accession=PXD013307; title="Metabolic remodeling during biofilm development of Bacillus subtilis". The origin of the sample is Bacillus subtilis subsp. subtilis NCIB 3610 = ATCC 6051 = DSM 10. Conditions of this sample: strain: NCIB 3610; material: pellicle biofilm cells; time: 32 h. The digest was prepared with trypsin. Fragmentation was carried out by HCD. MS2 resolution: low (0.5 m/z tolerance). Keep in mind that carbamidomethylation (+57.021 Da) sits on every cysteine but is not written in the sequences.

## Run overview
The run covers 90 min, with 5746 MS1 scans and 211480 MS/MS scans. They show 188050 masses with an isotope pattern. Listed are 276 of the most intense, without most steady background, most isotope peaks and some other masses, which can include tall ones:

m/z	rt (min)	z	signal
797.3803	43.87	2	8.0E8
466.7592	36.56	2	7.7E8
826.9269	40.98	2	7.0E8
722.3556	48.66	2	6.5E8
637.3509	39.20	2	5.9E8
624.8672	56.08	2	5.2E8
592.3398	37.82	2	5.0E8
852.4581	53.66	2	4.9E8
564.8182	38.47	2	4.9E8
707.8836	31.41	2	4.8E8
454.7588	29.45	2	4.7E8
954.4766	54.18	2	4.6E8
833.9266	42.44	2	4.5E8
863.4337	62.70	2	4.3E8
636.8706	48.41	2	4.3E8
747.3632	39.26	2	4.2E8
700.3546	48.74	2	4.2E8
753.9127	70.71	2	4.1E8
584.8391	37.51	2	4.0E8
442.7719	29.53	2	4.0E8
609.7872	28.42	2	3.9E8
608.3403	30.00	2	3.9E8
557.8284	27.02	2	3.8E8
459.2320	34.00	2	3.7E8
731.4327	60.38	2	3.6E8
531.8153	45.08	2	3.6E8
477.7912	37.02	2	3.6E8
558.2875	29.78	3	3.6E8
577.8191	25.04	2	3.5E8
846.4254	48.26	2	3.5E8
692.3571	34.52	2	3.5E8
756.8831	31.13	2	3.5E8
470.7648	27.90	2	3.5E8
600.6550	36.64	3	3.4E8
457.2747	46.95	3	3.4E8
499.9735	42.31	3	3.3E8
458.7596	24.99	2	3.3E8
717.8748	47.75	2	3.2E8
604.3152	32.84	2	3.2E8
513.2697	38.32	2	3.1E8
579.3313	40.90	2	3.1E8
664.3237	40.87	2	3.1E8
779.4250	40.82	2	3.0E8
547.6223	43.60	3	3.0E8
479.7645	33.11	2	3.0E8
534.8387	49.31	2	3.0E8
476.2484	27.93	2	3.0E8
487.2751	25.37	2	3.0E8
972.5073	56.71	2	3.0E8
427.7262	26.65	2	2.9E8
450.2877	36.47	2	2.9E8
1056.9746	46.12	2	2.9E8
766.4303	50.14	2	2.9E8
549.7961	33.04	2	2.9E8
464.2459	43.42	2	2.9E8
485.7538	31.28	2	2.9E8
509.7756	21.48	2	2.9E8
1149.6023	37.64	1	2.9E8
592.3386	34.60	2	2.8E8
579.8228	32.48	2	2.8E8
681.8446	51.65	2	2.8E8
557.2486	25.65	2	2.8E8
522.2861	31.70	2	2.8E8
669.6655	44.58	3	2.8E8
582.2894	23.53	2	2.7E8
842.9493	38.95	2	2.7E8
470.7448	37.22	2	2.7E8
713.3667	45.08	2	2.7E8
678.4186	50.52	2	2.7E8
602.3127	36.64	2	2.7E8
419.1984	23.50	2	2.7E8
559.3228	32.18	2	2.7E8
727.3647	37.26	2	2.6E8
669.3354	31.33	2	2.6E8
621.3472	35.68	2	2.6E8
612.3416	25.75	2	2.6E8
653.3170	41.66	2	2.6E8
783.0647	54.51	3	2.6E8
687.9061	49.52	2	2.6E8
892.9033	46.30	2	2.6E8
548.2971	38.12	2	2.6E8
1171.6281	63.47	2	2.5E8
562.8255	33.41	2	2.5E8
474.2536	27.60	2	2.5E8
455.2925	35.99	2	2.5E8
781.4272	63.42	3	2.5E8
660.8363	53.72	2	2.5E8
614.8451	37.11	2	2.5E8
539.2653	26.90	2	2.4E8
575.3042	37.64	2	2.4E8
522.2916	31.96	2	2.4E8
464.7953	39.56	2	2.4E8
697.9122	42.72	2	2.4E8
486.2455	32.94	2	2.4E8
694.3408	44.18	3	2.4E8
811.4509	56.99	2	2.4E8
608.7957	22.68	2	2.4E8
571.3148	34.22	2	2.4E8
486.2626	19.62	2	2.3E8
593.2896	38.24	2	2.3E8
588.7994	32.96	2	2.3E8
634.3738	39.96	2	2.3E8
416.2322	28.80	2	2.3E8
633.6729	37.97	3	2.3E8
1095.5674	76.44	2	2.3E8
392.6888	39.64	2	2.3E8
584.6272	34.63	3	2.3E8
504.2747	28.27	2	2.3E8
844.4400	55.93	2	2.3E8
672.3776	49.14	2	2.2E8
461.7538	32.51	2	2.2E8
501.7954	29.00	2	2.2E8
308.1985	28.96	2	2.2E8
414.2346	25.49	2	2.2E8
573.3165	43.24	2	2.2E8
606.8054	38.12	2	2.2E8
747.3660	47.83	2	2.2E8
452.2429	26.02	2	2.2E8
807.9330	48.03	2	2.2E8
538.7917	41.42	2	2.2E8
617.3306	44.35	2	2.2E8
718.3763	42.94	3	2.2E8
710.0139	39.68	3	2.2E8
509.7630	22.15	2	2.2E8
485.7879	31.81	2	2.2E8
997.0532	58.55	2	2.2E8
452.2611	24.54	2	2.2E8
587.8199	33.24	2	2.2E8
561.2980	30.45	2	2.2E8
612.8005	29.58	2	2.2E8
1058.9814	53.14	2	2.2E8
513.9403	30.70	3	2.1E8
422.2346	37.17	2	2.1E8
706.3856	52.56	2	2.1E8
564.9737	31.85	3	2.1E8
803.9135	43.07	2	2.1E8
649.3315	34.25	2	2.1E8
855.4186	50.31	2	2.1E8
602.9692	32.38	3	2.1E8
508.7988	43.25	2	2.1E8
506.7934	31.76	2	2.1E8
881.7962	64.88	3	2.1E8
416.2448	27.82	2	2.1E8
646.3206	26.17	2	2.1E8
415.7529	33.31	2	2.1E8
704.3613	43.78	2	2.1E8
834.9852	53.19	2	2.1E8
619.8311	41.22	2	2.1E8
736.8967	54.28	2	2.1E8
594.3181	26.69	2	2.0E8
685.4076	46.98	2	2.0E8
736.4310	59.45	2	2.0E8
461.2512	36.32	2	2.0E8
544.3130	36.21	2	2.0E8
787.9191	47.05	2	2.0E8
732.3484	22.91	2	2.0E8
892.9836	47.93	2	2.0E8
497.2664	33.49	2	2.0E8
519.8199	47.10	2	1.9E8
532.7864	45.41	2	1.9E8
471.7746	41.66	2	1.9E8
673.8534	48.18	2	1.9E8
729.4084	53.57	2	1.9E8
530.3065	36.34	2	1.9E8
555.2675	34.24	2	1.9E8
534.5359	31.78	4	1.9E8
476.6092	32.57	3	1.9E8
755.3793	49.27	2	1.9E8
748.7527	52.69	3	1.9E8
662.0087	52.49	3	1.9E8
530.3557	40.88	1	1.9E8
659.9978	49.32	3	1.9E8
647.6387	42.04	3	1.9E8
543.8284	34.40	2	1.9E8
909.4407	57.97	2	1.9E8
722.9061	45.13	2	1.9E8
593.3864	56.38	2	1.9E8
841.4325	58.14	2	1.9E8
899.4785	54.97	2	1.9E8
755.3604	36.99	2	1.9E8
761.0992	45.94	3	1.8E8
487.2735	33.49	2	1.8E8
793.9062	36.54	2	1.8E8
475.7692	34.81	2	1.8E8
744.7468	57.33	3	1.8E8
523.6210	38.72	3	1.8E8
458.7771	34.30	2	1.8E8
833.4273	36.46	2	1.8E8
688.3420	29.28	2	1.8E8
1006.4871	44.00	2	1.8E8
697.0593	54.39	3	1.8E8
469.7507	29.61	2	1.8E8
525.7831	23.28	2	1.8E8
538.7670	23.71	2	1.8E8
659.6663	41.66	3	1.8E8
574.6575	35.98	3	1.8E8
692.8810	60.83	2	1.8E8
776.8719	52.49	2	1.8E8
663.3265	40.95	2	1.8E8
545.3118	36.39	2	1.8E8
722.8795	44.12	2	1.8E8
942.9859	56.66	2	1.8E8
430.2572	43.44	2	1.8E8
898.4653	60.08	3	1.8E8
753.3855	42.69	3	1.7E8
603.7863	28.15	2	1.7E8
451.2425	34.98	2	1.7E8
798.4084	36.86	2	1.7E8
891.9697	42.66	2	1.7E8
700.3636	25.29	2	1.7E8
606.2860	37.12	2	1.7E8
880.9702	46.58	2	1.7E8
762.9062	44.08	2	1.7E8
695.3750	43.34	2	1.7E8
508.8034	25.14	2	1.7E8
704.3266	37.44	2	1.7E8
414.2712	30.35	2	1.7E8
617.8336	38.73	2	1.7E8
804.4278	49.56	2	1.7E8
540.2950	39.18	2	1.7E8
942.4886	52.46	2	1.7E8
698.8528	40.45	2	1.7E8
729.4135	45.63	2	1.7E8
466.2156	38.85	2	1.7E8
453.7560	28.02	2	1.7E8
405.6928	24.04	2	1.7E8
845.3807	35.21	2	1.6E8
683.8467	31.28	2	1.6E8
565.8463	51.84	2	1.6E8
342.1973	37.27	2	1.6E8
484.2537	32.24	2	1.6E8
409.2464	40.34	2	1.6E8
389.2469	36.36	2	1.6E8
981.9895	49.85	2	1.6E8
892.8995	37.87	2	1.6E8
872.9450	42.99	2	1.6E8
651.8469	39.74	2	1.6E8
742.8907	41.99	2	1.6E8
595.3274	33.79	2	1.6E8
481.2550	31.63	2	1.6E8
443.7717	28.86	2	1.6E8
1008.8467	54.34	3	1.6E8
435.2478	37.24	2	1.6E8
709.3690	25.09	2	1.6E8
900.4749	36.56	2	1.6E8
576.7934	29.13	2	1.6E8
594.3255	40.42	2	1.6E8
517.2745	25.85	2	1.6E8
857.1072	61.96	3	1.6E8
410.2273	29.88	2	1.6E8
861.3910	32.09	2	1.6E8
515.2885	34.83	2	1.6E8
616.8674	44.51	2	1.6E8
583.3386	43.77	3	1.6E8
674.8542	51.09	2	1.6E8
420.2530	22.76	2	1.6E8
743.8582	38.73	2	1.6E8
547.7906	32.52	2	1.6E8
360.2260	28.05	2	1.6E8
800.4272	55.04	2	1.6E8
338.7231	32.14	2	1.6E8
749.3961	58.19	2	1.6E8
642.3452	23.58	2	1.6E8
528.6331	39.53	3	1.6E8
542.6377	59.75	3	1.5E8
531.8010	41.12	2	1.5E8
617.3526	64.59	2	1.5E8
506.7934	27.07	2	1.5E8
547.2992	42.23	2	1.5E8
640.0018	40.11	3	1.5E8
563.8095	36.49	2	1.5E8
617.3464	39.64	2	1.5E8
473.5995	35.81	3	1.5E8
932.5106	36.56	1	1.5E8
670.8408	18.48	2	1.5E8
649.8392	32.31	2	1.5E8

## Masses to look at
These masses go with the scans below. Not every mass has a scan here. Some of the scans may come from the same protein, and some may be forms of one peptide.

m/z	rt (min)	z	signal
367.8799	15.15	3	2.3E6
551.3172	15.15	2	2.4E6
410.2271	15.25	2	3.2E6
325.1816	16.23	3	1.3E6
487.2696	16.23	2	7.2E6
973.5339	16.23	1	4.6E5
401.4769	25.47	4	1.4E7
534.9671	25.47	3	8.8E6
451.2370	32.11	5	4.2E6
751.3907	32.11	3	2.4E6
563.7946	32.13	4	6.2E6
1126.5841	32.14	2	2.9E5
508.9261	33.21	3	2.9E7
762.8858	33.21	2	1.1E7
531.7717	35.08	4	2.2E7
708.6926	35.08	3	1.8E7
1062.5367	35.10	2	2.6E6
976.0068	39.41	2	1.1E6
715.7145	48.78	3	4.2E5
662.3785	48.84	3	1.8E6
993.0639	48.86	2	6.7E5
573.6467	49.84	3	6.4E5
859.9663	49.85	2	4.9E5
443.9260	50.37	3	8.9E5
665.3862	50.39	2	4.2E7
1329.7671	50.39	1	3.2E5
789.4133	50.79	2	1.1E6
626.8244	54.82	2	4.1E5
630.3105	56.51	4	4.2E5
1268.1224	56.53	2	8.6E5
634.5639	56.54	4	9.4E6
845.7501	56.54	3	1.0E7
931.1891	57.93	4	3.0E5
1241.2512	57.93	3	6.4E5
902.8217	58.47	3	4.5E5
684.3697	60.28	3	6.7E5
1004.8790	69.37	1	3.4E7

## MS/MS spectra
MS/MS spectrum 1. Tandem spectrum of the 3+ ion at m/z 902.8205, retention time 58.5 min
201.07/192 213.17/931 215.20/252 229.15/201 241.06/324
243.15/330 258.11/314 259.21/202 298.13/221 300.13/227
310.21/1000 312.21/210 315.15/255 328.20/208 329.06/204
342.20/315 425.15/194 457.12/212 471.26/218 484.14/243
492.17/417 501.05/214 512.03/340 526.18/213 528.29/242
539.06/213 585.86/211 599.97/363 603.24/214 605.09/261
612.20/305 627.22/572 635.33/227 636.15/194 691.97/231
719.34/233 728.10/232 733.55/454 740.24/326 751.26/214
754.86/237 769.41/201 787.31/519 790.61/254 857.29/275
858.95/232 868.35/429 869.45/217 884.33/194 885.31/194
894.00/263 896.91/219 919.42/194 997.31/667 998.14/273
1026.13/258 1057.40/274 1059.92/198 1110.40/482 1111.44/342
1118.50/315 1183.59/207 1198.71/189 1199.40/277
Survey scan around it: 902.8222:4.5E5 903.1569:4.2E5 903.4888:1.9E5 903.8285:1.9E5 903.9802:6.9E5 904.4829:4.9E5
Call: LVEEGKLTAQEALTLIEKLDSDYK [near certain, 99%]
Protein: Uncharacterized protein YvlB (yvlB, O34628)
Ions assigned:
* 310.21 = y2
* 213.17 = b2
* 997.31 = y8
* 627.22 = y5
* 1110.40 = y9
* 733.55 = b14-H2O++
* 868.35 = y7
* 599.97 = b11++
* 1111.44 = y9 iso1
* 512.03 = y4
* 740.24 = y6
* 342.20 = b3
* 1118.50 = y20++
* 612.20 = y10++
* 1199.40 = b22++
* 998.14 = y8 iso1
* 1026.13 = y18++
* 528.29 = b5
* 754.86 = y13++
* 719.34 = y12++
* 691.97 = b13++
* 635.33 = b12++
* 896.91 = prec-H2O+++
* 471.26 = b4 or b9++
* 869.45 = y7 iso1
* 751.26 = b7-H2O
* 1183.59 = y21++
* 769.41 = b7
* 425.15 = y3
* 1198.71 = b11

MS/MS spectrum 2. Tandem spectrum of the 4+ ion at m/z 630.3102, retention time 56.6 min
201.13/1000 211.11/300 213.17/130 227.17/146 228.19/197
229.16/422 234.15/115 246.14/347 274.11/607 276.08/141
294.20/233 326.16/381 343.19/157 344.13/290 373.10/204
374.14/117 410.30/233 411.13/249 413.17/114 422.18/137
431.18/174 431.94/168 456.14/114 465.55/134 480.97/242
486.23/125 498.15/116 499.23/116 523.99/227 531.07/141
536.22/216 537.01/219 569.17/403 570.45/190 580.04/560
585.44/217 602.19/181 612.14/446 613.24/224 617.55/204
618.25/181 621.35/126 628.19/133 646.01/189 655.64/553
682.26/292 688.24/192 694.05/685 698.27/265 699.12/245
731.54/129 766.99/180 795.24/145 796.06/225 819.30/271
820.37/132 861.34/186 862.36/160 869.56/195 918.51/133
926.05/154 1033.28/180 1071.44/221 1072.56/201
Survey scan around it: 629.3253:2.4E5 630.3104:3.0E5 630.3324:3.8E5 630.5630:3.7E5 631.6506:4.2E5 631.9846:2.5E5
Call: no confident match

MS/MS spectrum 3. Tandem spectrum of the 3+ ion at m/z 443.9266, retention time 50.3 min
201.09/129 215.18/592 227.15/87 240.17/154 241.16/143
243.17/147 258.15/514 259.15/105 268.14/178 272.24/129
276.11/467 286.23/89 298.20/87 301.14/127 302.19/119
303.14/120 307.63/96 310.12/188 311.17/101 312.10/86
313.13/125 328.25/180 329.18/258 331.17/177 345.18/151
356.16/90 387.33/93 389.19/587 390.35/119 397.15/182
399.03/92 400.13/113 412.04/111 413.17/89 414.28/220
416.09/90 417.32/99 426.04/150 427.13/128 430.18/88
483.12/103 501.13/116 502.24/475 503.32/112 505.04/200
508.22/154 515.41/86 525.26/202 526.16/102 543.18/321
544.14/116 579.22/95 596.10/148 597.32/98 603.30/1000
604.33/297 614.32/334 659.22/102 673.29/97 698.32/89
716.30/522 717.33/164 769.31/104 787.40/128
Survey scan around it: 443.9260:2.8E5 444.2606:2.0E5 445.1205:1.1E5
Call: LTAQEALTLIEK [near certain, 99%]
Protein: Uncharacterized protein YvlB (yvlB, O34628)
Ions assigned:
* 603.30 = y5
* 215.18 = b2
* 389.19 = y3
* 716.30 = y6
* 258.15 = a3
* 502.24 = y4
* 276.11 = y2
* 614.32 = b6
* 543.18 = b5
* 604.33 = y5 iso1
* 414.28 = b4
* 525.26 = b5-H2O
* 397.15 = b4-NH3
* 268.14 = b3-H2O
* 717.33 = y6 iso1
* 787.40 = y7
* 390.35 = y3 iso1
* 544.14 = b5 iso1
* 503.32 = y4 iso1
* 307.63 = b6++
* 286.23 = b3

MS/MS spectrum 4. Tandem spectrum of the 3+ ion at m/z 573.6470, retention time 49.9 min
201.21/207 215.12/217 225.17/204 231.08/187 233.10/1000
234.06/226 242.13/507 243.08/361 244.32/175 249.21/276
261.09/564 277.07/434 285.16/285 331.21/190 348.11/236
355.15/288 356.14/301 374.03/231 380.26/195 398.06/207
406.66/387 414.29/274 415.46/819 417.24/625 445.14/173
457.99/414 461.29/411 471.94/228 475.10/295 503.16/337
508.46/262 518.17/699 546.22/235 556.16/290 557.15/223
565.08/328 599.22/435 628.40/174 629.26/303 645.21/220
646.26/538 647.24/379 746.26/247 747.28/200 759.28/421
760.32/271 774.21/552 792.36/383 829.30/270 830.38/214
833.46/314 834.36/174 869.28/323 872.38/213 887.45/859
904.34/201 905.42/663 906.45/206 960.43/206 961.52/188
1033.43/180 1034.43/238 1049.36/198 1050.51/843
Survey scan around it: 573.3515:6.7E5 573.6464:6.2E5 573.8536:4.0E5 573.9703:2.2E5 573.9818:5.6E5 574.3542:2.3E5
Call: HFISNFTLLQGLNSK [near certain, 99%]
Protein: Prephenate decarboxylase (bacA, P39638)
Ions assigned:
* 518.17 = y5
* 646.26 = y6
* 599.22 = b5
* 759.28 = y7
* 461.29 = y4
* 285.16 = b2
* 829.30 = b7-H2O
* 746.26 = b6
* 348.11 = y3
* 872.38 = y8
* 398.06 = b3
* 960.43 = b8
* 380.26 = y7++ or b3-H2O
* 231.08 = y4++

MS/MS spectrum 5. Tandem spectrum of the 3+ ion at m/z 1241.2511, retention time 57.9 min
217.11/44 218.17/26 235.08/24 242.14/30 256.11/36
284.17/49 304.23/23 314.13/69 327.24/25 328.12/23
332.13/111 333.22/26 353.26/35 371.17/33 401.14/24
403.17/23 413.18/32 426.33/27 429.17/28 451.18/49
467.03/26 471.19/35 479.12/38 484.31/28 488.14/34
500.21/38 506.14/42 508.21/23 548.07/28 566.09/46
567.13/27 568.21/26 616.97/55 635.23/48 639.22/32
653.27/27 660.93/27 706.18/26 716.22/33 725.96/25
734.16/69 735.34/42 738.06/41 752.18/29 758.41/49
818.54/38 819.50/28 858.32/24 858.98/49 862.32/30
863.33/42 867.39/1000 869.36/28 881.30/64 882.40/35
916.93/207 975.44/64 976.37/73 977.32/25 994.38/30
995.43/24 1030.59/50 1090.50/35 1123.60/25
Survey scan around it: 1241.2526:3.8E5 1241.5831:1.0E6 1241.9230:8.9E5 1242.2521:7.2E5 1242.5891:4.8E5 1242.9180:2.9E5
Call: DTDFSSVELQIANGSVNIVPWEDDDIRAECQAK [near certain, 99%]
Protein: Uncharacterized protein YvlB (yvlB, O34628)
Ions assigned:
* 867.39 = y23+++
* 332.13 = b3
* 976.37 = b9-H2O
* 975.44 = y8
* 881.30 = b8
* 566.09 = b5
* 217.11 = b2
* 506.14 = y4
* 863.33 = b8-H2O
* 479.12 = b4
* 882.40 = b8 iso1
* 1090.50 = y9
* 994.38 = b9
* 862.32 = y7
* 752.18 = b7
* 653.27 = b6
* 706.18 = y6
* 977.32 = b9-H2O iso1

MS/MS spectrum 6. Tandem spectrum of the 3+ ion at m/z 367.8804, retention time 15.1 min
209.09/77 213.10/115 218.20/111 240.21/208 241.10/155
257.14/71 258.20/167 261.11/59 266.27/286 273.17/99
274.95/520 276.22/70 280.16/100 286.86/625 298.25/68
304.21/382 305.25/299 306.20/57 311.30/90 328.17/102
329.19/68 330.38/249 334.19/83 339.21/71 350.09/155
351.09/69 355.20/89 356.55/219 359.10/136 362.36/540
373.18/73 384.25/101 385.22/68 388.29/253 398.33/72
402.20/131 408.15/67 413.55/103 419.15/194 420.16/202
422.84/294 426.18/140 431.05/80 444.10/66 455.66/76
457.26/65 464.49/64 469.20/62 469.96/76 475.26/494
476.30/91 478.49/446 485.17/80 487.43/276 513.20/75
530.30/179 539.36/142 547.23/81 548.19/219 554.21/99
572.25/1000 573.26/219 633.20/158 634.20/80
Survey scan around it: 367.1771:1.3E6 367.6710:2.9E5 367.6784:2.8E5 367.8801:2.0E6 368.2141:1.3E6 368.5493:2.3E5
Call: KESGKPSLGAK [near certain, 99%]
Protein: Uncharacterized protein YvlB (yvlB, O34628)
Ions assigned:
* 572.25 = y6
* 286.86 = y6++
* 274.95 = y3
* 475.26 = y5
* 478.49 = b10++
* 422.84 = y9++
* 487.43 = y10++
* 388.29 = y4
* 573.26 = y6 iso1
* 530.30 = b5
* 258.20 = b2
* 402.20 = b4
* 218.20 = y2
* 328.17 = b3-NH3
* 476.30 = y5 iso1

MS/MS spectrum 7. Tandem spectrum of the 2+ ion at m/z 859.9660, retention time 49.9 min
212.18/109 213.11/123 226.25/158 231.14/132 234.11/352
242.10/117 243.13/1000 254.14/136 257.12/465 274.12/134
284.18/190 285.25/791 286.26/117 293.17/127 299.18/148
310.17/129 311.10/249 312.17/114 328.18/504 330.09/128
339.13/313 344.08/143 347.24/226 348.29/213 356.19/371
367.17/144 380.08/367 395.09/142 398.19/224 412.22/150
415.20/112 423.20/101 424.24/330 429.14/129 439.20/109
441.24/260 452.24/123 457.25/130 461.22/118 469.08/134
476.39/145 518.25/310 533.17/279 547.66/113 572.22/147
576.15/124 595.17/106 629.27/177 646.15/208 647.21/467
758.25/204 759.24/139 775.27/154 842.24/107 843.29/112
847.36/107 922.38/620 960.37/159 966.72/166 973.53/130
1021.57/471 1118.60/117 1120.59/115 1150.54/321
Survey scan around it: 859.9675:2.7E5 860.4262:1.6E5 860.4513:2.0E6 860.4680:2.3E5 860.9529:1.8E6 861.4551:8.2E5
The same neutral mass as scan 4, in a different charge state and at about the same time. Shared peaks include that scan's b2, b3, b8, y4, y5 and y6.
Call: HFISNFTLLQGLNSK [near certain, 99%]
Protein: Prephenate decarboxylase (bacA, P39638)
Ions assigned:
* 285.25 = b2
* 257.12 = a2
* 380.08 = y7++ or b3-H2O
* 234.11 = y2
* 424.24 = b7++
* 518.25 = y5
* 398.19 = b3
* 646.15 = y6
* 629.27 = y6-NH3
* 960.37 = b8
* 973.53 = y9
* 457.25 = a4
* 330.09 = y3-H2O
* 461.22 = y4
* 1120.59 = y10
* 847.36 = b7

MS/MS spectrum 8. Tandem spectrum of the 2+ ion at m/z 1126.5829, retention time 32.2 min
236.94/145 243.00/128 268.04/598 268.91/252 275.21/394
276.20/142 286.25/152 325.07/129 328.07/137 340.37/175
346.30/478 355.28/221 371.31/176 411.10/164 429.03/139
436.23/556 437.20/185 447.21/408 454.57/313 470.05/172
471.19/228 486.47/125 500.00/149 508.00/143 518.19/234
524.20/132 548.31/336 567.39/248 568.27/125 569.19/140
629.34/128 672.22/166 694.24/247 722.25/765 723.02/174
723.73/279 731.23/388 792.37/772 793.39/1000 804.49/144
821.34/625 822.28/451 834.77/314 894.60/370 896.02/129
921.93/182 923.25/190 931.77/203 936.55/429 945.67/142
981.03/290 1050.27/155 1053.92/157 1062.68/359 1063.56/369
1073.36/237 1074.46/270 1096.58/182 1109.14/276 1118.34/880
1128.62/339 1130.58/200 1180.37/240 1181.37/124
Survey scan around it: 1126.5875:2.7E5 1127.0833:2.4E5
Call: ITALSVHVHDEEEPFTTAKK [near certain, 99%]
Protein: Uncharacterized protein YvlB (yvlB, O34628)
Ions assigned:
* 793.39 = a8
* 1118.34 = prec-NH3++
* 792.37 = y7
* 722.25 = b7
* 821.34 = b8
* 268.04 = b3-H2O
* 346.30 = y3
* 447.21 = y4
* 275.21 = y2
* 548.31 = y5
* 834.77 = y14++
* 567.39 = b6-H2O
* 694.24 = a7
* 1073.36 = b10
* 371.31 = a4
* 1050.27 = y9
* 286.25 = b3
* 328.07 = y3-H2O
* 486.47 = b5

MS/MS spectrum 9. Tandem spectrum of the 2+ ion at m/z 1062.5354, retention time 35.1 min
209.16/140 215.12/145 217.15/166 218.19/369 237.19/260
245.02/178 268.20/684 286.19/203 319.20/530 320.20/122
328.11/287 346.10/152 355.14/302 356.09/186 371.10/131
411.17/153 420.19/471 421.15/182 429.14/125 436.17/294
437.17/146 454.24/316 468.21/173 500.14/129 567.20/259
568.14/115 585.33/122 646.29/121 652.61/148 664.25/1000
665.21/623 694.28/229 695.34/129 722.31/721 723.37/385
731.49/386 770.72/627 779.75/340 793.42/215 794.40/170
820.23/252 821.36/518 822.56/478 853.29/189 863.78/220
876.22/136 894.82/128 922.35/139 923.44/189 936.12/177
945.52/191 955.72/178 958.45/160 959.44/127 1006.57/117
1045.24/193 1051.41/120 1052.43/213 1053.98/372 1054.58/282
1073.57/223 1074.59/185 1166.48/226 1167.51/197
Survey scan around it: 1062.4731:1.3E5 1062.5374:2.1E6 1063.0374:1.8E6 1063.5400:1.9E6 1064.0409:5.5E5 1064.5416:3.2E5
Relative to scan 8, the neutral mass is about 128.10 Da lighter. Shared peaks include that scan's b3, b7, b8 and b10. Shifted by that mass: that scan's y3 to 218.19 (y2 here), y4 to 319.20 (y3 here), y5 to 420.19 (y4 here), y7 to 664.25 (y6 here), y9 to 922.35 (y8 here).
Call: ITALSVHVHDEEEPFTTAK [near certain, 99%]
Protein: Uncharacterized protein YvlB (yvlB, O34628)
Ions assigned:
* 664.25 = y6
* 722.31 = b7
* 268.20 = b3-H2O
* 319.20 = y3
* 821.36 = b8
* 420.19 = y4
* 723.37 = b7 iso1
* 218.19 = y2
* 567.20 = y5
* 694.28 = a7
* 1166.48 = y10
* 1073.57 = b10
* 793.42 = y7 or a8
* 286.19 = b3
* 1167.51 = y10 iso1
* 1074.59 = b10 iso1
* 421.15 = y4 iso1
* 468.21 = b5-H2O
* 958.45 = b9
* 215.12 = b2
* 922.35 = y8
* 371.10 = a4
* 585.33 = b6
* 646.29 = y6-H2O
* 1051.41 = y9
* 568.14 = y5 iso1

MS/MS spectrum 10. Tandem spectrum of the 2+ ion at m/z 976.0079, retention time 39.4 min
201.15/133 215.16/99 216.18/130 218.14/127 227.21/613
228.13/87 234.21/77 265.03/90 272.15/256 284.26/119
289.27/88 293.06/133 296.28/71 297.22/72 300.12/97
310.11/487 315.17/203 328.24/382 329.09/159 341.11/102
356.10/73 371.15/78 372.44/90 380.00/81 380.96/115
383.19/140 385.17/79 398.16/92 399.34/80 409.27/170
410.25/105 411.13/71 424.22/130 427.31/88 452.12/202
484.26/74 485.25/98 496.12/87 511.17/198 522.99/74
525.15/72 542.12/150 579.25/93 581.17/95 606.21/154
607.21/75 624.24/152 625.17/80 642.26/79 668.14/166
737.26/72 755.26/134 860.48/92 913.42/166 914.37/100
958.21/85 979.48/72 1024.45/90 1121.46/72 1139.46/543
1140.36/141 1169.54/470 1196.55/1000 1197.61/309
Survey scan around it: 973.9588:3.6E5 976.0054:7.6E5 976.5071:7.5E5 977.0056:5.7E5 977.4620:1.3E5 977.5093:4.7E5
Call: LITVNTLGPEGTSSEYAAK [near certain, 99%]
Protein: Prephenate decarboxylase (bacA, P39638)
Ions assigned:
* 1196.55 = y12 or b12
* 227.21 = b2
* 1139.46 = y11
* 310.11 = b3-H2O
* 328.24 = b3
* 272.15 = y3-NH3
* 452.12 = y4
* 409.27 = b4-H2O
* 668.14 = y6
* 913.42 = y9
* 624.24 = b6-H2O
* 1140.36 = y11 iso1
* 755.26 = y7 or b7
* 218.14 = y2
* 914.37 = y9 iso1
* 300.12 = a3
* 581.17 = y5
* 1024.45 = y10-H2O
* 289.27 = y3
* 427.31 = b4
* 642.26 = b6
* 1121.46 = y11-H2O

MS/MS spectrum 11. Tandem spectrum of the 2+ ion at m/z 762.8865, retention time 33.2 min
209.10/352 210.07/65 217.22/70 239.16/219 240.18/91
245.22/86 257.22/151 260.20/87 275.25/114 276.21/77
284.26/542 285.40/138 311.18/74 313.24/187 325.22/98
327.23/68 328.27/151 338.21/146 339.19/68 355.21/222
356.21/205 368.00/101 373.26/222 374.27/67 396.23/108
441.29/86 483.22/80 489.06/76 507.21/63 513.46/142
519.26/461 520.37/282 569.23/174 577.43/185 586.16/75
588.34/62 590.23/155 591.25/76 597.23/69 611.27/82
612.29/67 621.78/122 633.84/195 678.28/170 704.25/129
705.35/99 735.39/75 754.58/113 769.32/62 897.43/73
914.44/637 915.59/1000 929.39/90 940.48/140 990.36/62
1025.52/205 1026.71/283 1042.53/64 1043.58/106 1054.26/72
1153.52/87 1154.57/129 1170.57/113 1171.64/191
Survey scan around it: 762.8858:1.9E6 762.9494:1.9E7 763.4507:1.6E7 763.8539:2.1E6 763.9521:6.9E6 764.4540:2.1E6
Call: HAFLQHIECEIK [near certain, 99%]
Protein: Uncharacterized protein YvlB (yvlB, O34628)
Ions assigned:
* 209.10 = b2
* 569.23 = a5
* 678.28 = y5
* 328.27 = a3
* 338.21 = b3-H2O
* 396.23 = y6++
* 260.20 = y2
* 441.29 = a4
* 597.23 = b5

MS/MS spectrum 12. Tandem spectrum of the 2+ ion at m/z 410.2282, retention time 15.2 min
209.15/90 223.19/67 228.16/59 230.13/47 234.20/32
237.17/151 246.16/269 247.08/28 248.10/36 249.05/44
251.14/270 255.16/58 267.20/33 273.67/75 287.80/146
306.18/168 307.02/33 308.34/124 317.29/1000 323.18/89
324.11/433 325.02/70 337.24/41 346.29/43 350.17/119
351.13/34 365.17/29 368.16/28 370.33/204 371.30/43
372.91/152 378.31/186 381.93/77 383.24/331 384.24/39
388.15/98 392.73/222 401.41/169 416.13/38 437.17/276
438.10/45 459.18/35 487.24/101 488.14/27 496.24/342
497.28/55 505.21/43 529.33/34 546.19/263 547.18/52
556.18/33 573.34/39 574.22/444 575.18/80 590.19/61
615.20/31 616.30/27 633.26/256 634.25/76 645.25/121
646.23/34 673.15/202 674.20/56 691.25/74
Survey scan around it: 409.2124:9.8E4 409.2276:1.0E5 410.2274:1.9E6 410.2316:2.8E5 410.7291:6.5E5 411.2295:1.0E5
Call: GEHLHVK [toss-up, 50%]; alternatively GEHIHVK [toss-up, 50%]
These differ only by I and L, which have the same mass.
Protein: Uncharacterized protein YvlB (yvlB, O34628)
Ions assigned (best match):
* 317.29 = y5++
* 574.22 = b5
* 324.11 = b3
* 496.24 = y4
* 383.24 = y3
* 437.17 = b4
* 246.16 = y2
* 546.19 = a5
* 633.26 = y5
* 673.15 = b6
* 401.41 = prec-H2O++
* 645.25 = a6
* 575.18 = b5 iso1
* 634.25 = y5 iso1
* 228.16 = y2-H2O
* 674.20 = b6 iso1
* 497.28 = y4 iso1
* 438.10 = b4 iso1
* 384.24 = y3 iso1
* 556.18 = b5-H2O
* 365.17 = y3-H2O

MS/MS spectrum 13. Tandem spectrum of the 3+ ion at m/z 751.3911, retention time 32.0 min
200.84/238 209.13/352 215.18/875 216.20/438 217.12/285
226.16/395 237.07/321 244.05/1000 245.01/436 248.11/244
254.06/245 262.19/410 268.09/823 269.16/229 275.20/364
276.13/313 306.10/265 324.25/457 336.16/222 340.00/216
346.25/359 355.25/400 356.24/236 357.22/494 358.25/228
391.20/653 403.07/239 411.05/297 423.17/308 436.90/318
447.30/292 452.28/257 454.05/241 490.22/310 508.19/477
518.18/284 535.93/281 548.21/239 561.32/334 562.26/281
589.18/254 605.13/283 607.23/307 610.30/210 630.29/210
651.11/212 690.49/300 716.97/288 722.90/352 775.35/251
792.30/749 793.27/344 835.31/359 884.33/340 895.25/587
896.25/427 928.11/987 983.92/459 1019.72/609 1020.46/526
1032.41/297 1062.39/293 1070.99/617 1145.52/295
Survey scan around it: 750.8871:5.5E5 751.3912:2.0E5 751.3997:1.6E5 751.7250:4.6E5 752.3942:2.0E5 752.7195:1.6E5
The same neutral mass as scan 8, at another charge and at about the same time. Shared peaks include scan 8's y2, y3, y4 and y5.
Call: ITALSVHVHDEEEPFTTAKK [near certain, 98%]
Protein: Uncharacterized protein YvlB (yvlB, O34628)
Ions assigned:
* 215.18 = b2
* 1019.72 = y18++
* 983.92 = y17++
* 275.20 = y2
* 346.25 = y3
* 884.33 = y15++
* 447.30 = y4
* 775.35 = y7-NH3
* 548.21 = y5

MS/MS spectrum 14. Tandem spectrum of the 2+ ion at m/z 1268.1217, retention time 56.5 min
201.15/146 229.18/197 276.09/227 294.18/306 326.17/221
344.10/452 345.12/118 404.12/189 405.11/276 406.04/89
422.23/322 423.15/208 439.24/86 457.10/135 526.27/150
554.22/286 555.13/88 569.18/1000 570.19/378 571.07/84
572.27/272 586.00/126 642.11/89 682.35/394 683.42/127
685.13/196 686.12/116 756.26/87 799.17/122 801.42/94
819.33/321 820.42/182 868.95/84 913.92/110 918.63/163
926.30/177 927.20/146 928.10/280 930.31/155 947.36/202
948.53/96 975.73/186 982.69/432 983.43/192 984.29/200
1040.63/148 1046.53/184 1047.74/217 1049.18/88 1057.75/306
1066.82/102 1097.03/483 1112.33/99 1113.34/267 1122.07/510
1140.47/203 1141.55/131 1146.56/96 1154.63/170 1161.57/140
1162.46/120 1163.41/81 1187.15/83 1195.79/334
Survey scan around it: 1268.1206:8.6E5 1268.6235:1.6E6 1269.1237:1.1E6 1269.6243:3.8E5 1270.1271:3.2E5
Call: EVDLDLNFGHAYDVQHIFQFK [near certain, 99%]
Protein: Uncharacterized protein YvlB (yvlB, O34628)
Ions assigned:
* 569.18 = y4
* 1097.03 = y18++
* 344.10 = b3
* 982.69 = y16++
* 682.35 = y5
* 570.19 = y4 iso1
* 422.23 = y3
* 819.33 = y6
* 294.18 = y2
* 1057.75 = b18++
* 554.22 = b5-H2O
* 572.27 = b5
* 276.09 = y2-H2O
* 326.17 = b3-H2O
* 1140.47 = b10
* 947.36 = y7
* 229.18 = b2
* 404.12 = y3-H2O
* 1046.53 = y8
* 820.42 = y6 iso1
* 201.15 = a2
* 1161.57 = y9
* 457.10 = b4
* 1141.55 = b10 iso1
* 683.42 = y5 iso1
* 1162.46 = y9 iso1
* 948.53 = y7 iso1
* 801.42 = y6-H2O
* 555.13 = b5-H2O iso1
* 439.24 = b4-H2O
* 868.95 = y14++

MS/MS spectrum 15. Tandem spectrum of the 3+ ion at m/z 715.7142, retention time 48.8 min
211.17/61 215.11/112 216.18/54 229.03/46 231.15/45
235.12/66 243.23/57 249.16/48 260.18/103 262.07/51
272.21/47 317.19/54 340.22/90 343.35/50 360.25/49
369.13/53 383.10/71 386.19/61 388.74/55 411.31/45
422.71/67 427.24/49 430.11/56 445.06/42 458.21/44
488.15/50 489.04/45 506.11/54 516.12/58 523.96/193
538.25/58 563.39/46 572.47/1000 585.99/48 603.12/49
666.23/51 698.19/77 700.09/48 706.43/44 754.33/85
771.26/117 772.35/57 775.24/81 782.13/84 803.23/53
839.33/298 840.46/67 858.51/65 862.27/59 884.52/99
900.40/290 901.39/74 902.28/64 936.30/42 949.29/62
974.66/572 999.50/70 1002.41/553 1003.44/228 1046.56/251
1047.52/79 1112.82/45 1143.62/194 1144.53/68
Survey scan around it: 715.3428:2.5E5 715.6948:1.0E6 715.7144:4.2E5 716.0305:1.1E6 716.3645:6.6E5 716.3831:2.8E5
Call: TLQSPLEYTIVPHAYDGIK [very likely, 90%]
Protein: Prephenate decarboxylase (bacA, P39638)
Ions assigned:
* 572.47 = y15+++
* 900.40 = y8
* 215.11 = b2
* 260.18 = y2
* 901.39 = y8 iso1
* 999.50 = y9
* 858.51 = y15++
* 430.11 = b4
* 317.19 = y3
* 666.23 = y6
* 343.35 = b3

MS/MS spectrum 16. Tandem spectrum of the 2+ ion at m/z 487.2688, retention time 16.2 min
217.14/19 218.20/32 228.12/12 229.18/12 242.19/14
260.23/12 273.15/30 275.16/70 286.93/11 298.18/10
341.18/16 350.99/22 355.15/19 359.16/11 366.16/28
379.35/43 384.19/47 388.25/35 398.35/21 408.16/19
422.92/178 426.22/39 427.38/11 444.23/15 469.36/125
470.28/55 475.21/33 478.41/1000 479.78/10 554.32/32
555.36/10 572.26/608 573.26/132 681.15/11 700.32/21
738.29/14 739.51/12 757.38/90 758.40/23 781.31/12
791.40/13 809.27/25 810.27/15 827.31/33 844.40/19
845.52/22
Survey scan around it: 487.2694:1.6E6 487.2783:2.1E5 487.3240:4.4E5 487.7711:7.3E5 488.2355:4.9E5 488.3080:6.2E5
Relative to scan 6, this peptide measures about 128.10 Da lighter. Recurring here: scan 6's y2, y3, y4, y5, y6 and y9++.
Call: ESGKPSLGAK [near certain, 99%]
Protein: Uncharacterized protein YvlB (yvlB, O34628)
Ions assigned:
* 478.41 = prec-H2O++
* 572.26 = y6
* 422.92 = y9++
* 573.26 = y6 iso1
* 757.38 = y8
* 275.16 = y3
* 384.19 = b4-H2O
* 379.35 = y8++
* 388.25 = y4
* 827.31 = b9
* 475.21 = y5
* 218.20 = y2
* 554.32 = y6-H2O
* 809.27 = b9-H2O
* 758.40 = y8 iso1
* 700.32 = y7
* 555.36 = y6-H2O iso1

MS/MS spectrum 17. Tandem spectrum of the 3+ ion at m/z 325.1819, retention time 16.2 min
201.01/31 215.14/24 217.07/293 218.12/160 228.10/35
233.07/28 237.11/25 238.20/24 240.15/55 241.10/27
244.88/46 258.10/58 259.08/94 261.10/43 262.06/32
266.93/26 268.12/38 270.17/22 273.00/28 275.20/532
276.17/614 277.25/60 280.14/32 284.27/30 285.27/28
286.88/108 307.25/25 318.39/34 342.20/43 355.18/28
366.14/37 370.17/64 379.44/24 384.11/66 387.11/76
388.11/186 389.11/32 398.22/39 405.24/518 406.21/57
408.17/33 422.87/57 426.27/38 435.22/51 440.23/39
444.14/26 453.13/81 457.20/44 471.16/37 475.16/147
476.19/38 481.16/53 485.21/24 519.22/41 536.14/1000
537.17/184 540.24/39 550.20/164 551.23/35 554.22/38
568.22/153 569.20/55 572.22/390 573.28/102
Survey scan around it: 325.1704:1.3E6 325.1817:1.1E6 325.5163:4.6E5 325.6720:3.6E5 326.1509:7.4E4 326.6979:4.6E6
Same neutral mass as scan 16, at another charge and at about the same time. The peaks in common include that scan's y3, y4, y5 and y6.
Call: ESGKPSLGAK [near certain, 99%]
Protein: Uncharacterized protein YvlB (yvlB, O34628)
Ions assigned:
* 275.20 = y3
* 405.24 = b9-H2O++
* 572.22 = y6
* 217.07 = b2
* 388.11 = y4
* 568.22 = b6-H2O
* 475.16 = y5
* 286.88 = y6++
* 573.28 = y6 iso1
* 569.20 = b6-H2O iso1
* 476.19 = y5 iso1
* 389.11 = y4 iso1

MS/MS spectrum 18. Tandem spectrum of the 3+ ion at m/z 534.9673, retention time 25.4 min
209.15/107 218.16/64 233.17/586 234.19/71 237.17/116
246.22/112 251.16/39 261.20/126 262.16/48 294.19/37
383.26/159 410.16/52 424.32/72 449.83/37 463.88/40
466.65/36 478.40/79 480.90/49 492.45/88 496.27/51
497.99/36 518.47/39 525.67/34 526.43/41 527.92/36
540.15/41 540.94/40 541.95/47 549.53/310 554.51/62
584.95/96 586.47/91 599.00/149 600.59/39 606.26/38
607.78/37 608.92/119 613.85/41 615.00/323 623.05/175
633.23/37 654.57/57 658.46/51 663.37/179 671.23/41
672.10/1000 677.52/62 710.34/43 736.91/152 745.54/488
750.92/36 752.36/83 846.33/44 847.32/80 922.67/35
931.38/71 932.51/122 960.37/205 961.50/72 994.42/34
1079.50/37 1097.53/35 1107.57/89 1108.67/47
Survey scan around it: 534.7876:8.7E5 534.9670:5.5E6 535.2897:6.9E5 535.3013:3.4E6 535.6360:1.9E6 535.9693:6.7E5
Call: LFNGPVRGEHLHVK [toss-up, 50%]; alternatively LFNGPVRGEHIHVK [toss-up, 50%]
These differ only by I and L, which have the same mass.
Protein: Uncharacterized protein YvlB (yvlB, O34628)
Ions assigned (best match):
* 672.10 = y12++
* 233.17 = a2
* 745.54 = y13++
* 615.00 = y11++
* 383.26 = y3
* 261.20 = b2
* 246.22 = y2
* 586.47 = y10++
* 1107.57 = b10
* 478.40 = y4-H2O
* 554.51 = b10++
* 496.27 = y4
* 1108.67 = b10 iso1

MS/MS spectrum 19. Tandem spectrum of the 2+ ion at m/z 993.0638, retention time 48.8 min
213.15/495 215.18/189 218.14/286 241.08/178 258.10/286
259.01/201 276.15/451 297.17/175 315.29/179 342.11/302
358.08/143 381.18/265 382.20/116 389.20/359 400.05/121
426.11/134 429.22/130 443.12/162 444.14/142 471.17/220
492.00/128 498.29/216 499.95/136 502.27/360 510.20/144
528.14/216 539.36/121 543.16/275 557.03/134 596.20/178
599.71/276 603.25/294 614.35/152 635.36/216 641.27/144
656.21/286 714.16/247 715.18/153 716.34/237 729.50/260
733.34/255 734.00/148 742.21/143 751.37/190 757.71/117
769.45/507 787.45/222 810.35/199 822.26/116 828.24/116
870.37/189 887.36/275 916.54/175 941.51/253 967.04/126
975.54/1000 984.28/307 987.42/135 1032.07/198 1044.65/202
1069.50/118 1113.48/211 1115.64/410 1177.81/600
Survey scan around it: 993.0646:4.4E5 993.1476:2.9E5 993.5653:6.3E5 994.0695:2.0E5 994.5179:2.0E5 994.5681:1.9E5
Relative to scan 3, this peptide measures about 655.36 Da heavier. The peaks in common include that scan's y2, y3, y4, y5, y6 and y7. Moved by the same mass: scan 3's b2 to 870.37 (b8 here), b3 to 941.51 (b9 here), b4 to 1069.50 (b10 here).
Call: LVEEGKLTAQEALTLIEK [near certain, 99%]
Protein: Uncharacterized protein YvlB (yvlB, O34628)
Ions assigned:
* 769.45 = b7
* 213.15 = b2
* 276.15 = y2
* 1115.64 = y10
* 502.27 = y4
* 389.20 = y3
* 984.28 = prec-H2O++
* 342.11 = b3
* 603.25 = y5
* 258.10 = y2-H2O
* 729.50 = y13++
* 941.51 = b9
* 716.34 = y6
* 787.45 = y7
* 471.17 = b4
* 528.14 = b5
* 1044.65 = y9
* 751.37 = b7-H2O
* 870.37 = b8
* 916.54 = y8
* 443.12 = a4
* 510.20 = b5-H2O
* 1069.50 = b10

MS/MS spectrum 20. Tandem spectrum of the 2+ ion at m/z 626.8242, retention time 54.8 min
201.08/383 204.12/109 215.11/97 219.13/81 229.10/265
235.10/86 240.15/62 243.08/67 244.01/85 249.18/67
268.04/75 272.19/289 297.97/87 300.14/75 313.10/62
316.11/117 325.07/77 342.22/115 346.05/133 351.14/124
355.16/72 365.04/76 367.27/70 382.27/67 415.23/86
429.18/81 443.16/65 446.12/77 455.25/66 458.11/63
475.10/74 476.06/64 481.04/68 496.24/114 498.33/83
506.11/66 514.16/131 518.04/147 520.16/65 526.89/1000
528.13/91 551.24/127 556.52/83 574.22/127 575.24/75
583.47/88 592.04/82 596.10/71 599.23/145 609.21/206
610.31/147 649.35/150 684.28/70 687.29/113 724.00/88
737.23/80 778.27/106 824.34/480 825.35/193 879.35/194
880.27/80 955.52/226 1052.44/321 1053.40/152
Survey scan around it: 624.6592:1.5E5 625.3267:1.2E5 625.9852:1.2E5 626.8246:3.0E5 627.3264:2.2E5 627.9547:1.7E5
Call: SIPMSWSLFGK [near certain, 99%]
Protein: Prephenate decarboxylase (bacA, P39638)
Ions assigned:
* 526.89 = y9++
* 824.34 = y7
* 201.08 = b2
* 1052.44 = y9
* 955.52 = y8
* 825.35 = y7 iso1
* 1053.40 = y9 iso1
* 551.24 = y5
* 351.14 = y3
* 204.12 = y2
* 583.47 = y10++
* 429.18 = b4
* 737.23 = y6
* 446.12 = y4-H2O
* 684.28 = b6-H2O

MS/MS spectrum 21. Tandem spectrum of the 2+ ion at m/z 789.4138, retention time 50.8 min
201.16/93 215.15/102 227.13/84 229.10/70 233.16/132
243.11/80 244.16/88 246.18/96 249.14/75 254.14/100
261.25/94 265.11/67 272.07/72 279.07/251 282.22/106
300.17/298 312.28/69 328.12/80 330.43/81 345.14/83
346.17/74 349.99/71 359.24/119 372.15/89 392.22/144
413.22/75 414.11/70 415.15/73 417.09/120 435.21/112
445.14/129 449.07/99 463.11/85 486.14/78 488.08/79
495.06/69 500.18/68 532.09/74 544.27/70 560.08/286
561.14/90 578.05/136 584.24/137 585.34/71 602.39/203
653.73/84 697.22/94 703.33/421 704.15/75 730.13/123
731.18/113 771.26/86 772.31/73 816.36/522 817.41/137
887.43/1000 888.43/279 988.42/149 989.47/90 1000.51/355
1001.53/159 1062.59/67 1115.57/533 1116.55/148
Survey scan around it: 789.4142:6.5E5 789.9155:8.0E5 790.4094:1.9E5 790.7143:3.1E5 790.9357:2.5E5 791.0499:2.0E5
Call: EGLYDIALTNELAR [near certain, 99%]
Protein: Prephenate decarboxylase (bacA, P39638)
Ions assigned:
* 887.43 = y8
* 1115.57 = y10
* 816.36 = y7
* 703.33 = y6
* 1000.51 = y9
* 300.17 = b3
* 888.43 = y8 iso1
* 602.39 = y5
* 1001.53 = y9 iso1
* 1116.55 = y10 iso1
* 584.24 = y5-H2O
* 817.41 = y7 iso1
* 445.14 = b4-H2O
* 359.24 = y3
* 435.21 = a4
* 246.18 = y2
* 463.11 = b4
* 704.15 = y6 iso1
* 272.07 = a3
* 229.10 = y2-NH3
* 1062.59 = a10

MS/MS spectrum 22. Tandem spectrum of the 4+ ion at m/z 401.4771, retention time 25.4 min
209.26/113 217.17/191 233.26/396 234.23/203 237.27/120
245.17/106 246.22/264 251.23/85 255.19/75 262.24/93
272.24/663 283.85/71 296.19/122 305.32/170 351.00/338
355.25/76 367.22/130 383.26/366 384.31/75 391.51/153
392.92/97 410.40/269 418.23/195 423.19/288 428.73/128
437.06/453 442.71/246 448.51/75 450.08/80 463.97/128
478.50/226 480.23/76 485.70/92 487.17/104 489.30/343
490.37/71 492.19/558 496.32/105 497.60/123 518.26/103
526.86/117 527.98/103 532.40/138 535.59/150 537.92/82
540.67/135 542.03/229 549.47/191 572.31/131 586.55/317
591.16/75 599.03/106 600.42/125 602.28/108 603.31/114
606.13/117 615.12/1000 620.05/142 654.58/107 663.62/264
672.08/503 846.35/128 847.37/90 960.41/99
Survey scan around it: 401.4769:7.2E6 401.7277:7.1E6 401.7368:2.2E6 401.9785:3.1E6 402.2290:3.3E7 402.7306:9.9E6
Call: LFNGPVRGEHLHVK [toss-up, 50%]; alternatively LFNGPVRGEHIHVK [toss-up, 50%]
These differ only by I and L, which have the same mass.
Protein: Uncharacterized protein YvlB (yvlB, O34628)
Ions assigned (best match):
* 615.12 = y11++
* 672.08 = y12++
* 233.26 = a2
* 383.26 = y3
* 586.55 = y10++
* 410.40 = y7++ or y11+++
* 246.22 = y2
* 391.51 = y10+++
* 496.32 = y4
* 392.92 = b7++
* 485.70 = b9++
* 537.92 = y9++
* 384.31 = y3 iso1
* 448.51 = y12+++

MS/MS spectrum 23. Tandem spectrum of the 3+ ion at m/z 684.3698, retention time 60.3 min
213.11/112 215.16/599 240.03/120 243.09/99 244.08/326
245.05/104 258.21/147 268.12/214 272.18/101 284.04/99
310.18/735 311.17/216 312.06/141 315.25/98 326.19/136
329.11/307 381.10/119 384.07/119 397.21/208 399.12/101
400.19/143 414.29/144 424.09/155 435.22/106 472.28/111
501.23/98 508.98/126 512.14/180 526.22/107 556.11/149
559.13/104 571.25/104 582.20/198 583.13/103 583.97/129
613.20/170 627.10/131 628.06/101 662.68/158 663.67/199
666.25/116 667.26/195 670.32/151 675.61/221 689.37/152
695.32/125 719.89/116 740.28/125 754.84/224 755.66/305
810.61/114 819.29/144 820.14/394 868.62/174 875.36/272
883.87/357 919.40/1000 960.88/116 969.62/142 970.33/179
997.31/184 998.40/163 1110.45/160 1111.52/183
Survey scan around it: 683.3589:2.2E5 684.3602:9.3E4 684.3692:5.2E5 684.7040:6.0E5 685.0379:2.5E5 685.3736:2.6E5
Against scan 1, the neutral mass is about 655.35 Da lighter. The peaks in common include that scan's y2, y4, y5, y6, y8, y9 and y13++.
Call: LTAQEALTLIEKLDSDYK [near certain, 99%]
Protein: Uncharacterized protein YvlB (yvlB, O34628)
Ions assigned:
* 919.40 = y16++
* 310.18 = y2
* 215.16 = b2
* 883.87 = y15++
* 754.84 = y13++
* 268.12 = b3-H2O
* 397.21 = b4-NH3
* 997.31 = y8
* 512.14 = y4
* 613.20 = y16+++
* 1110.45 = y9
* 662.68 = y11++
* 556.11 = y9++
* 258.21 = a3
* 819.29 = y14++
* 414.29 = b4
* 969.62 = y17++
* 627.10 = y5
* 740.28 = y6
* 526.22 = b5-NH3

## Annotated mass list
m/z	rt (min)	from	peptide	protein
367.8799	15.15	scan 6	KESGKPSLGAK	yvlB
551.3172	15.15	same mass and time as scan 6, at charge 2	KESGKPSLGAK	yvlB
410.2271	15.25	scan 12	GEHLHVK (I or L uncertain)	yvlB
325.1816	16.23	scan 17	ESGKPSLGAK	yvlB
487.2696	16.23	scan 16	ESGKPSLGAK	yvlB
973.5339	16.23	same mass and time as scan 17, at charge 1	ESGKPSLGAK	yvlB
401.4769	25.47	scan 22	LFNGPVRGEHLHVK (I or L uncertain)	yvlB
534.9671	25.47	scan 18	LFNGPVRGEHLHVK (I or L uncertain)	yvlB
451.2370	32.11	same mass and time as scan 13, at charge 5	ITALSVHVHDEEEPFTTAKK	yvlB
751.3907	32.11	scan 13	ITALSVHVHDEEEPFTTAKK	yvlB
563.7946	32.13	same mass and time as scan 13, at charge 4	ITALSVHVHDEEEPFTTAKK	yvlB
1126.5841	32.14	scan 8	ITALSVHVHDEEEPFTTAKK	yvlB
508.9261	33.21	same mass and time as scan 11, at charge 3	HAFLQHIECEIK	yvlB
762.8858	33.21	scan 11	HAFLQHIECEIK	yvlB
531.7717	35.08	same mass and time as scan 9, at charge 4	ITALSVHVHDEEEPFTTAK	yvlB
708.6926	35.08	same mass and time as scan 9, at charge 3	ITALSVHVHDEEEPFTTAK	yvlB
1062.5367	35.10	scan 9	ITALSVHVHDEEEPFTTAK	yvlB
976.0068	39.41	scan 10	LITVNTLGPEGTSSEYAAK	bacA
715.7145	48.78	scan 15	TLQSPLEYTIVPHAYDGIK	bacA
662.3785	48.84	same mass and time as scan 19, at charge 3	LVEEGKLTAQEALTLIEK	yvlB
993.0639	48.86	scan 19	LVEEGKLTAQEALTLIEK	yvlB
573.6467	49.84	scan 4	HFISNFTLLQGLNSK	bacA
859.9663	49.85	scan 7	HFISNFTLLQGLNSK	bacA
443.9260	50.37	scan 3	LTAQEALTLIEK	yvlB
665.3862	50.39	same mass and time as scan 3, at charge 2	LTAQEALTLIEK	yvlB
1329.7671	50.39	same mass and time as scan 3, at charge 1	LTAQEALTLIEK	yvlB
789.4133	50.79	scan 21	EGLYDIALTNELAR	bacA
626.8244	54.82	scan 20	SIPMSWSLFGK	bacA
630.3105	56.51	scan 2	not assigned	-
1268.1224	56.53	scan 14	EVDLDLNFGHAYDVQHIFQFK	yvlB
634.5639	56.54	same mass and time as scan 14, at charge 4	EVDLDLNFGHAYDVQHIFQFK	yvlB
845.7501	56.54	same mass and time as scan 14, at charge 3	EVDLDLNFGHAYDVQHIFQFK	yvlB
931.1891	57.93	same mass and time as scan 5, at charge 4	DTDFSSVELQIANGSVNIVPWEDDDIRAECQAK	yvlB
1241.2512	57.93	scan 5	DTDFSSVELQIANGSVNIVPWEDDDIRAECQAK	yvlB
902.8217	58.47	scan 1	LVEEGKLTAQEALTLIEKLDSDYK	yvlB
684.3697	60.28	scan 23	LTAQEALTLIEKLDSDYK	yvlB
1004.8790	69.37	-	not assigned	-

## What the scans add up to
- Scans 1, 3, 5, 6, 8, 9, 11, 12, 13, 14, 16, 17, 18, 19, 22 and 23: 13 peptides of Uncharacterized protein YvlB (yvlB, O34628). These scans cover residues 11-34, 40-69, 83-136, 148-159 and 192-205 of its 365 residues.
- Scans 4, 7, 10, 15, 20 and 21: 5 peptides of Prephenate decarboxylase (bacA, P39638). These scans cover residues 20-53, 67-85, 161-174 and 187-197 of its 204 residues.